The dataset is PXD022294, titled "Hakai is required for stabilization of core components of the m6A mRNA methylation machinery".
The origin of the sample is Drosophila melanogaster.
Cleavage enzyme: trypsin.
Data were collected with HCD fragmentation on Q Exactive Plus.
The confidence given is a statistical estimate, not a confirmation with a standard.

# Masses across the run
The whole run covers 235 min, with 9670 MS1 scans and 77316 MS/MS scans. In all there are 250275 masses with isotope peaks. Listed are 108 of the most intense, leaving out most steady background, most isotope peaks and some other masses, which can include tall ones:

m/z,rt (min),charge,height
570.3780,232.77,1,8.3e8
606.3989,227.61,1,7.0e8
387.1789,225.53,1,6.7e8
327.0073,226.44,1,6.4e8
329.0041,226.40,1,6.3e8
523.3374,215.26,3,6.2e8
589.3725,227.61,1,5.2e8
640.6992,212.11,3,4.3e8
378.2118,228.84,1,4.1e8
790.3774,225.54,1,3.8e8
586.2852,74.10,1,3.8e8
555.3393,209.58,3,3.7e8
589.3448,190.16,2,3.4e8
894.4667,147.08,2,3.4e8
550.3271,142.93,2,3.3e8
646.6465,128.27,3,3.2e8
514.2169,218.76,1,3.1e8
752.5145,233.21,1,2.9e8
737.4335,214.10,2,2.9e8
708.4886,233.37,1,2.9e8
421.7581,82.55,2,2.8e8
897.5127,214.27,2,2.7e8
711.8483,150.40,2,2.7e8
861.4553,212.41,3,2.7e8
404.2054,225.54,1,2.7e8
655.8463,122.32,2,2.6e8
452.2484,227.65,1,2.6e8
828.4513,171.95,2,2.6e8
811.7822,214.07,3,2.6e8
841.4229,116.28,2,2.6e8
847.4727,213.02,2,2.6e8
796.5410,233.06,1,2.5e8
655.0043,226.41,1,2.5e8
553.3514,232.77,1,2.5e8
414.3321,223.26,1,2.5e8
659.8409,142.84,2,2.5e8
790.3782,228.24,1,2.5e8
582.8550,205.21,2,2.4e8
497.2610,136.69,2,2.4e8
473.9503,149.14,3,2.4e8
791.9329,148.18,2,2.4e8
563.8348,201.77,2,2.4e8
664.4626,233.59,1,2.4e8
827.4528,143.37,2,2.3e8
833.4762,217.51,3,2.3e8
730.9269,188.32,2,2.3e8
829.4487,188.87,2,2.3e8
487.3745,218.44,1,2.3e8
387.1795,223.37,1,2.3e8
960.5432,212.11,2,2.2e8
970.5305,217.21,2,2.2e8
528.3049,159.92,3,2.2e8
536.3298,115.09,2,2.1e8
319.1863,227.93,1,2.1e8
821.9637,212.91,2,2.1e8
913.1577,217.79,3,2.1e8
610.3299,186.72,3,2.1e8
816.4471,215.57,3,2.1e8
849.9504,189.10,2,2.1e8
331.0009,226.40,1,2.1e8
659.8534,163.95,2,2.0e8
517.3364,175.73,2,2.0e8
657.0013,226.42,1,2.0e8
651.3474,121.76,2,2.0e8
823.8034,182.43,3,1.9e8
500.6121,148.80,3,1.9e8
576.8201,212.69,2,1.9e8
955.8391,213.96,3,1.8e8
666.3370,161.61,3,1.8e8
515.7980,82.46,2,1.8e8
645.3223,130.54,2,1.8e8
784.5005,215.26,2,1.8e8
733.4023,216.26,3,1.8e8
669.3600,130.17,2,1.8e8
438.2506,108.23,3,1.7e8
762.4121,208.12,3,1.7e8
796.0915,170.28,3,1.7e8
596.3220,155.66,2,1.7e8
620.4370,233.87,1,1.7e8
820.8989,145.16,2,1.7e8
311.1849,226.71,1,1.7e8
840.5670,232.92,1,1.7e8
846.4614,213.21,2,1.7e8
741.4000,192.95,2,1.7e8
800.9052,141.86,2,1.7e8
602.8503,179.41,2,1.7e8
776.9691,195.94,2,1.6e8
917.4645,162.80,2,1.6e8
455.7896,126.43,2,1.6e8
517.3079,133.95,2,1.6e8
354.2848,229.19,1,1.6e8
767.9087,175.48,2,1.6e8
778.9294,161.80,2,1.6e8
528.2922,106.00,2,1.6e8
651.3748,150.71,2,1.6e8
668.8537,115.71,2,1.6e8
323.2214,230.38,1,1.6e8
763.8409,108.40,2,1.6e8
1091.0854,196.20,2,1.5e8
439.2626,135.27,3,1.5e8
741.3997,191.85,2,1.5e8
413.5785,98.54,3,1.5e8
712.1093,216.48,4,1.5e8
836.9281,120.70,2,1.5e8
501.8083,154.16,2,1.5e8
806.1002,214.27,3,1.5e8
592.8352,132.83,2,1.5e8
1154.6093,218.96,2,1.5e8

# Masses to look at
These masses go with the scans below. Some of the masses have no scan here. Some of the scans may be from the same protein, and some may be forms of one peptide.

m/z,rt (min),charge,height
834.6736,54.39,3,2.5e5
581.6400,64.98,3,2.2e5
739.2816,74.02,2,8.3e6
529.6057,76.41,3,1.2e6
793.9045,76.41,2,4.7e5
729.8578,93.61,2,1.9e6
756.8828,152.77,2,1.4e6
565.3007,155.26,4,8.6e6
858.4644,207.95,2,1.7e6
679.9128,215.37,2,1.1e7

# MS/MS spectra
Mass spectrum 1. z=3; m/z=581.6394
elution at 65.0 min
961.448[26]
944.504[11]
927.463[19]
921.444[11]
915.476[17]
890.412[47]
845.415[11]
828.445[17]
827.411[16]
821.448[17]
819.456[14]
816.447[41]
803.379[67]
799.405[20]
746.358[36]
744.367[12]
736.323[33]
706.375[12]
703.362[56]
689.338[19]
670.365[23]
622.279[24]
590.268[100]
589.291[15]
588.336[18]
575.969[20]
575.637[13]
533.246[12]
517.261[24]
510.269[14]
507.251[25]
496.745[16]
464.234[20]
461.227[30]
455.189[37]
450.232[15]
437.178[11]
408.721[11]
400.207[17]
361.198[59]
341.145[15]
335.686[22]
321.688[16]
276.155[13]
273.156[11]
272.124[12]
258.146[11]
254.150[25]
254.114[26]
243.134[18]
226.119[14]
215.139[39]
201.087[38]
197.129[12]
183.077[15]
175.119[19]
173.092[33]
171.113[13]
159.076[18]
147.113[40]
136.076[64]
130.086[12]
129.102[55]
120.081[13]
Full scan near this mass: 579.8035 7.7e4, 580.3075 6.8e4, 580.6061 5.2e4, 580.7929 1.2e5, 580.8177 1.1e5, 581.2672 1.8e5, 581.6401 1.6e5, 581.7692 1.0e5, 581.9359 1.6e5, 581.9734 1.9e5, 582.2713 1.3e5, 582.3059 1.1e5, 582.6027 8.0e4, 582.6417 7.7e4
Ions assigned:
ion	m/z
y1 +K	147.113
y2 +E	276.155
y5 +AQI	588.336
y6 +D	703.362
y7 +L	816.447
y8 +Q	944.504
b6	670.365
b6^2+	335.686
b7 +E	799.405
b7^2+	400.207
b8 +Q	927.463
b8^2+	464.234
y1-H2O	129.102
y1-NH3	130.086
y2-H2O	258.146
prec-H2O^3+	575.637
prec-NH3^3+	575.969
Best hit: RKANAEEQLDAQIEK (confident, 99%)

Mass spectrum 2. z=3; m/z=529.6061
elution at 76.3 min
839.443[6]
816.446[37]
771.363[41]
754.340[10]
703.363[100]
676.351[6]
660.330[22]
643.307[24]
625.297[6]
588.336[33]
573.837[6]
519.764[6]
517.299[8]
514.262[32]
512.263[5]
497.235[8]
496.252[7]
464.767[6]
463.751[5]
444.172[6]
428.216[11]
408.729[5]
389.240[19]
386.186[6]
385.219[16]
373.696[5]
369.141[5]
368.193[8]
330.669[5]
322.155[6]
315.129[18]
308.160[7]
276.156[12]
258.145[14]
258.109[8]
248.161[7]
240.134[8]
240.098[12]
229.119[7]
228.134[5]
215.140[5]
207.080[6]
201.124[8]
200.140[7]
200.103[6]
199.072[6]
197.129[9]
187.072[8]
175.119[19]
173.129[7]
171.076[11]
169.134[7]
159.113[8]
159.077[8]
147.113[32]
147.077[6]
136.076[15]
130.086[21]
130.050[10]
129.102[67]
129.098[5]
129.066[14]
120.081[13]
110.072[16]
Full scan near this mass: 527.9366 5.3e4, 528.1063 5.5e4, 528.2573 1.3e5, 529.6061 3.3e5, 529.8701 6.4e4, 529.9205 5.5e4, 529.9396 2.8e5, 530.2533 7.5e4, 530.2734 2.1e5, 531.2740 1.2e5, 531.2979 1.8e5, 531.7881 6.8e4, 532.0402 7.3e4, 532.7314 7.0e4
Relative to scan 1, this peptide measures about 156.10 Da lighter. Recurring here: that scan's y1, y2, y5, y6 and y7. Moved by the same mass, divided by the ion's charge: that scan's b6 to 514.262 (b5 here), b7 to 643.307 (b6 here), b7^2+ to 322.155 (b6^2+ here), b8 to 771.363 (b7 here), b8^2+ to 386.186 (b7^2+ here).
Ions assigned:
ion	m/z
y1 +K	147.113
y2 +E	276.156
y3 +I	389.240
y4 +Q	517.299
y5 +A	588.336
y6 +D	703.363
y7 +L	816.446
y7^2+	408.729
b2 +KA	200.140
b4 +NA	385.219
b5 +E	514.262
b6 +E	643.307
b6^2+	322.155
b7 +Q	771.363
b7^2+	386.186
y1-H2O	129.102
y1-NH3	130.086
y2-H2O	258.145
y8-H2O^2+	463.751
b4-NH3	368.193
b5-H2O	496.252
b5-NH3	497.235
b6-H2O	625.297
b7-NH3	754.340
internal DA-CO	159.077
internal DA	187.072
internal AQ	200.103
internal LD-CO	201.124
internal LD	229.119
internal EQ-H2O	240.098
internal EQ	258.109
internal NAE	315.129
internal QLDA	428.216
internal NAEE	444.172
Best hit: KANAEEQLDAQIEK (confident, 99%)

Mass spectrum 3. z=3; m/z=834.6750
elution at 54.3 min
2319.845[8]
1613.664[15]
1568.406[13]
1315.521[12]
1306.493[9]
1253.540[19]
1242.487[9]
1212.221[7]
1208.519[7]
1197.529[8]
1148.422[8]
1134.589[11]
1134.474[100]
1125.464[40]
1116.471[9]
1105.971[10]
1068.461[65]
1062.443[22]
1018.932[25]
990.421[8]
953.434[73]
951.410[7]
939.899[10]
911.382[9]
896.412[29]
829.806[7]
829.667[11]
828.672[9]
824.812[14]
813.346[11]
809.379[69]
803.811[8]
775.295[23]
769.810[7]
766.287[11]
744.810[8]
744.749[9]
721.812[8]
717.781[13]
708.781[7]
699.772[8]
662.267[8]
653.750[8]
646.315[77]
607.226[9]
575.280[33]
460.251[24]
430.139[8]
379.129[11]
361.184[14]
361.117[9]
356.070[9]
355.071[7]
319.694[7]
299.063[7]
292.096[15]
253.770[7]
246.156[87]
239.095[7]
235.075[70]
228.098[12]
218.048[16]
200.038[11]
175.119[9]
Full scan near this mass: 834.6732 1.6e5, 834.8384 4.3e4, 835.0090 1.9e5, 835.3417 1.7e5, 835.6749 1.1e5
Ions assigned:
ion	m/z
y1 +R	175.119
y2 +A	246.156
y3 +D	361.184
y4 +V	460.251
y5 +D	575.280
y6 +A	646.315
y7 +Y	809.379
y8 +S	896.412
y9 +G	953.434
y10 +D	1068.461
y12 +GQ	1253.540
y16	1613.664
y18^2+ +HA	911.382
y19^2+ +G	939.899
y20^2+ +T	990.421
y21^2+ +G	1018.932
y22^2+ +S	1062.443
y23^2+ +S	1105.971
y24^2+ +G	1134.474
b2 +SM[Oxidation]	235.075
b3 +G	292.096
b4 +S	379.129
b13	1148.422
b15 +TG	1306.493
b15^2+	653.750
b16^2+ +Q	717.781
b17^2+ +D	775.295
b18^2+ +G	803.811
y24-H2O^2+	1125.464
b3-CH4SO	228.098
b4-H2O	361.117
b16-H2O^2+	708.781
b17-H2O^2+	766.287
prec-CH4SO^3+	813.346
prec-H2O^3+	828.672
Best hit: SM[Oxidation]GSSGTGHAGDSTGQDGSYADVDAR (confident, 99%)

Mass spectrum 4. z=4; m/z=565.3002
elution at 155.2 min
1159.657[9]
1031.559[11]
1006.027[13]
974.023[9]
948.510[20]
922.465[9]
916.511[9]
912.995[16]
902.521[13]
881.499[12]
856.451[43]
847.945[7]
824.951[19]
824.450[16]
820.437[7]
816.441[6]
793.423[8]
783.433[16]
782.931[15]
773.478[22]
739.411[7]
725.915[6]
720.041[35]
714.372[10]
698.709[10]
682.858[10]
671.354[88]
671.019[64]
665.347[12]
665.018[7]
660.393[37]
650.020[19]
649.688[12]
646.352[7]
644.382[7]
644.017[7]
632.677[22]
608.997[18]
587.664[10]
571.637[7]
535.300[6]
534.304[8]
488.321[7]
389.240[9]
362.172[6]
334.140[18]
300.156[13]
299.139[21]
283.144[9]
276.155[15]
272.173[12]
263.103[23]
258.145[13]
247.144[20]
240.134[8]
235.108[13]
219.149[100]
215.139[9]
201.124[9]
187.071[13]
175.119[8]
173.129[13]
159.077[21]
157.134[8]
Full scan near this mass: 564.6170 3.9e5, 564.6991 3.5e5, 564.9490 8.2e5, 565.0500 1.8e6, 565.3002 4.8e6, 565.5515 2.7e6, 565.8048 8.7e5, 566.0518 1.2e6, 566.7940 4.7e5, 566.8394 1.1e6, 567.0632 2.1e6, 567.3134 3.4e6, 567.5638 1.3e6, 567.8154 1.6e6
Ions assigned: none made
Best hit: unassigned

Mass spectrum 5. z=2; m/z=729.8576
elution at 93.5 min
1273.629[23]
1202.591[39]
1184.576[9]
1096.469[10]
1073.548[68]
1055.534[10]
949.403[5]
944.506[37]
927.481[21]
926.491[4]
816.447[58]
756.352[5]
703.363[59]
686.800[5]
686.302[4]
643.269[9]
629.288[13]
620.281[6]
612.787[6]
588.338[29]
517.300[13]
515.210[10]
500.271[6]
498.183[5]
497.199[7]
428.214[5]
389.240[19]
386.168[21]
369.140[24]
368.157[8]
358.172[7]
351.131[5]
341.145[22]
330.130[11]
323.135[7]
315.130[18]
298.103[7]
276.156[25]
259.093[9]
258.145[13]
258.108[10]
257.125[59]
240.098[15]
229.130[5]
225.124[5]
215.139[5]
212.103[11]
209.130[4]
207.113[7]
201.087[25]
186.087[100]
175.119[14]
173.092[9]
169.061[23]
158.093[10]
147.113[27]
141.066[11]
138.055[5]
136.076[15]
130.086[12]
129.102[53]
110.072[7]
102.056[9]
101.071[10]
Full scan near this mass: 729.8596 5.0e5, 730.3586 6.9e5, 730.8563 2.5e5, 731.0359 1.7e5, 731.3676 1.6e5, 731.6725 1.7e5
Against scan 2, this peptide measures about 128.10 Da lighter. The peaks in common include scan 2's y1, y2, y3, y4, y5, y6 and y7. Shifted by that mass: scan 2's b4 to 257.125 (b3 here), b5 to 386.168 (b4 here), b6 to 515.210 (b5 here), b7 to 643.269 (b6 here).
Ions assigned:
ion	m/z
y1 +K	147.113
y2 +E	276.156
y3 +I	389.240
y4 +Q	517.300
y5 +A	588.338
y6 +D	703.363
y7 +L	816.447
y8 +Q	944.506
y9 +E	1073.548
y10 +E	1202.591
y11 +A	1273.629
b2 +AN	186.087
b3 +A	257.125
b4 +E	386.168
b5 +E	515.210
b6 +Q	643.269
b7 +L	756.352
y1-H2O	129.102
y1-NH3	130.086
y2-H2O	258.145
y4-NH3	500.271
y8-H2O	926.491
y8-NH3	927.481
y9-H2O	1055.534
y10-H2O	1184.576
b2-NH3	169.061
b3-NH3	240.098
b4-H2O	368.157
b4-NH3	369.140
b5-H2O	497.199
b5-NH3	498.183
a2	158.093
a3	229.130
a4	358.172
internal AE-CO	173.092
internal AE	201.087
internal EQ	258.108
internal EE	259.093
internal NAE	315.130
internal AEE	330.130
internal QLDA	428.214
immonium Q	101.071
immonium E	102.056
Best hit: ANAEEQLDAQIEK (confident, 99%)

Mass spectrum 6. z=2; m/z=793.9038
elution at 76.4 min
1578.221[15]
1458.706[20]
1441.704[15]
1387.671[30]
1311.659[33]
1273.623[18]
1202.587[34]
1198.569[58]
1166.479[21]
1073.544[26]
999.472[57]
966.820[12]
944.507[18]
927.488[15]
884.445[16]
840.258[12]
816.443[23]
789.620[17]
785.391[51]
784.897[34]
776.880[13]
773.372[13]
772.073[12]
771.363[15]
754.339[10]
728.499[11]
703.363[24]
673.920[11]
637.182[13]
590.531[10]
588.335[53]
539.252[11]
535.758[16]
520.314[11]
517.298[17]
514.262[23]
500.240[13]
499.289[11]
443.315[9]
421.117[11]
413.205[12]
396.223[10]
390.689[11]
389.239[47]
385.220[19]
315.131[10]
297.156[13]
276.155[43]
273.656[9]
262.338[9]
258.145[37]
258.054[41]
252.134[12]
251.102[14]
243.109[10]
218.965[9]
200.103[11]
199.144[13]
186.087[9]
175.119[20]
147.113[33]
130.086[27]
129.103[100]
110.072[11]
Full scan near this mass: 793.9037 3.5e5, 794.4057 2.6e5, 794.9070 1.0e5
The same neutral mass as scan 2, at another charge and at about the same time. The peaks in common include scan 2's b7, y1, y2, y3, y4, y5, y6 and y7.
Ions assigned:
ion	m/z
y1 +K	147.113
y2 +E	276.155
y3 +I	389.239
y4 +Q	517.298
y5 +A	588.335
y6 +D	703.363
y7 +L	816.443
y8 +Q	944.507
y9 +E	1073.544
y10 +E	1202.587
y11 +A	1273.623
y12 +N	1387.671
y13 +A	1458.706
b4	385.220
b5 +E	514.262
b7 +EQ	771.363
b8 +L	884.445
b9 +D	999.472
b9^2+	500.240
b10^2+ +A	535.758
b11 +Q	1198.569
b12 +I	1311.659
y1-H2O	129.103
y1-NH3	130.086
y2-H2O	258.145
y4-H2O	499.289
b3-NH3	297.156
b7-NH3	754.339
prec-H2O^2+	784.897
prec-NH3^2+	785.391
internal AN	186.087
internal AQ	200.103
internal NAE	315.131
Best hit: KANAEEQLDAQIEK (confident, 99%)

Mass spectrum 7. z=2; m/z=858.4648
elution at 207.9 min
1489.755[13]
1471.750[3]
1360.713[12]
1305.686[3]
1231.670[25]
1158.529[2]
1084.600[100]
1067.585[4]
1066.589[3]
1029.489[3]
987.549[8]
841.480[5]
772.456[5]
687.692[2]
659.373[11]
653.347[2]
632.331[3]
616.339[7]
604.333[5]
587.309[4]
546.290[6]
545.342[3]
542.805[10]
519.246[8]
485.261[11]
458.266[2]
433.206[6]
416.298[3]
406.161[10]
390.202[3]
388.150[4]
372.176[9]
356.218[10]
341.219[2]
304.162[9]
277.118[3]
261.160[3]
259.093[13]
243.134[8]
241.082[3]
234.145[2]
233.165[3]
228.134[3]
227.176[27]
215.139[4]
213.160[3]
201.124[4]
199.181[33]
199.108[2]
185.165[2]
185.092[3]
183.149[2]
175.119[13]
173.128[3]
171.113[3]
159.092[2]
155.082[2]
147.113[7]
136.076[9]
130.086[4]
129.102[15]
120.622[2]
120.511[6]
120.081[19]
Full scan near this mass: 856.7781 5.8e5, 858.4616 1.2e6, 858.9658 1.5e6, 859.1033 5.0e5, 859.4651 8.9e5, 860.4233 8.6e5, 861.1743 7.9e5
Ions assigned:
ion	m/z
y1 +R	175.119
y2 +E	304.162
y3 +E	433.206
y4 +L	546.290
y5 +L	659.373
y6 +I	772.456
y8 +TN	987.549
y9 +P	1084.600
y9^2+	542.805
y10 +F	1231.670
y10^2+	616.339
y11 +E	1360.713
y12 +E	1489.755
b2 +LL	227.176
b3 +E	356.218
b4 +E	485.261
b5 +F	632.331
y9-H2O	1066.589
y12-H2O	1471.750
a2	199.181
a5	604.333
internal PT-CO	171.113
internal PT	199.108
internal LE-CO	215.139
internal NI	228.134
internal EE-H2O	241.082
internal LE	243.134
internal EE	259.093
internal EF	277.118
internal NIL	341.219
internal LEE	372.176
internal EEF-H2O	388.150
internal EEF	406.161
internal LEEF	519.246
immonium F	120.081
y9-H2O isotope	1067.585
Best hit: LLEEFPTNILLEER (confident, 99%)

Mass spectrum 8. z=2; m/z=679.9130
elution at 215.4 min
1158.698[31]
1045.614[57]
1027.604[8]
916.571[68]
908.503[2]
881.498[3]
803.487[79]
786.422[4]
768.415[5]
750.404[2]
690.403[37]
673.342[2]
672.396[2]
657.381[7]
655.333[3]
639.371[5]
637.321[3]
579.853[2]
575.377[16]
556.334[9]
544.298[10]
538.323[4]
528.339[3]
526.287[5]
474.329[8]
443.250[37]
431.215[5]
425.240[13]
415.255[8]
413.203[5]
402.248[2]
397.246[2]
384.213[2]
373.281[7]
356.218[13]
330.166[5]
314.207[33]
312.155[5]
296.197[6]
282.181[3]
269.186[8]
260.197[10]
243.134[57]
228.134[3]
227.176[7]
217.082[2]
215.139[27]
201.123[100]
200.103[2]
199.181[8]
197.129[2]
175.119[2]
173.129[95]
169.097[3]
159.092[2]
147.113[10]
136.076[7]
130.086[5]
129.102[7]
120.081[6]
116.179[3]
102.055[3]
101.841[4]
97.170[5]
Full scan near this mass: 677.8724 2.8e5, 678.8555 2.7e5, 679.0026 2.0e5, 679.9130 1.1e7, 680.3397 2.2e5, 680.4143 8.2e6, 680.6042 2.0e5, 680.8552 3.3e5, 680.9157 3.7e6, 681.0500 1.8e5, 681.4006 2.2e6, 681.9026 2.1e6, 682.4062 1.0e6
Ions assigned:
ion	m/z
y1 +K	147.113
y2 +L	260.197
y3 +L	373.281
y4 +T	474.329
y5 +T	575.377
y6 +D	690.403
y7 +I	803.487
y7^2+	402.248
y8 +I	916.571
y9 +E	1045.614
y10 +L	1158.698
y10^2+	579.853
b2 +SL	201.123
b3 +L	314.207
b4 +E	443.250
b5 +I	556.334
y1-H2O	129.102
y1-NH3	130.086
y6-H2O	672.396
y9-H2O	1027.604
b3-H2O	296.197
b4-H2O	425.240
b5-H2O	538.323
a2	173.129
a4	415.255
a5	528.339
internal TL-H2O	197.129
internal LL-CO	199.181
internal TL	215.139
internal DT	217.082
internal LL	227.176
internal LE	243.134
internal IDT-H2O	312.155
internal IDT	330.166
internal LLE	356.218
internal IDTT	431.215
immonium E	102.055
Best hit: SLLEIIDTTLLK (confident, 99%)

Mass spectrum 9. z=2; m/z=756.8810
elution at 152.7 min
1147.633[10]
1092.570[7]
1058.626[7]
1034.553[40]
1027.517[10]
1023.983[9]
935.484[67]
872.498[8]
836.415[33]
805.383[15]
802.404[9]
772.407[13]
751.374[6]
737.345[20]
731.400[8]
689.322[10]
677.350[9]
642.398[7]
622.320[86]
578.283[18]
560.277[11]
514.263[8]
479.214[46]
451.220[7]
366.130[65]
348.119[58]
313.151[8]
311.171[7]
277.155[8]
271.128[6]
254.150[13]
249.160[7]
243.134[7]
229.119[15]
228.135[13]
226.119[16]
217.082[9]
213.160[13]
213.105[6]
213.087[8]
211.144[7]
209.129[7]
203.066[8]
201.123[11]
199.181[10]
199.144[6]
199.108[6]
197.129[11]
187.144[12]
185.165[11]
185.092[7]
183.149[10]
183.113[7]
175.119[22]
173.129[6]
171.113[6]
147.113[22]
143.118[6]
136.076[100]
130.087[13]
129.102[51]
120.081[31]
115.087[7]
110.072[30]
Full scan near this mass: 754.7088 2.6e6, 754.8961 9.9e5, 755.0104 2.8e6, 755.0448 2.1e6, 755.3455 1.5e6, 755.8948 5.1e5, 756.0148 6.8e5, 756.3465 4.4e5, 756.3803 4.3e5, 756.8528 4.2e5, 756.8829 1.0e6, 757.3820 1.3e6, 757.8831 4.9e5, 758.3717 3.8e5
Ions assigned:
ion	m/z
y1 +K	147.113
y5	622.320
y6 +D	737.345
y7 +V	836.415
y8 +V	935.484
y9 +V	1034.553
y10 +L	1147.633
b2 +DS	203.066
b3 +Y	366.130
b4 +L	479.214
b5 +V	578.283
b6 +V	677.350
y1-H2O	129.102
y1-NH3	130.087
b3-H2O	348.119
b5-H2O	560.277
a4	451.220
internal PS	185.092
internal LV-CO	185.165
internal VV	199.144
internal DP	213.087
internal LV	213.160
internal YL-CO	249.160
internal YL	277.155
internal PSQ	313.151
immonium Y	136.076
Best hit: DSYLVVVDPSQYK (confident, 99%)

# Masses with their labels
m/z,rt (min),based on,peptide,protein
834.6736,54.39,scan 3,SM[Oxidation]GSSGTGHAGDSTGQDGSYADVDAR,hrm
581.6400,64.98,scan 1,RKANAEEQLDAQIEK,hrm
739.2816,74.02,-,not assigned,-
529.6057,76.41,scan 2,KANAEEQLDAQIEK,hrm
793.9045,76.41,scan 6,KANAEEQLDAQIEK,hrm
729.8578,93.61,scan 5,ANAEEQLDAQIEK,hrm
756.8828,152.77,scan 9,DSYLVVVDPSQYK,Vps39
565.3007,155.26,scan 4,not assigned,-
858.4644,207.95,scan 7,LLEEFPTNILLEER,Vps39
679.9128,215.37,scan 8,SLLEIIDTTLLK,Vps39

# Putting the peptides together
- Scans 1, 2, 3, 5 and 6: 4 peptides of Hermes, isoform A (hrm, Q7JWI7). These scans cover residues 410-435 and 638-652 of its 658 residues.
- Scans 7, 8 and 9: 3 peptides of Vacuolar protein sorting-associated protein 39 homolog (Vps39, Q9VEA2). These scans cover residues 218-230, 459-470 and 670-683 of its 876 residues.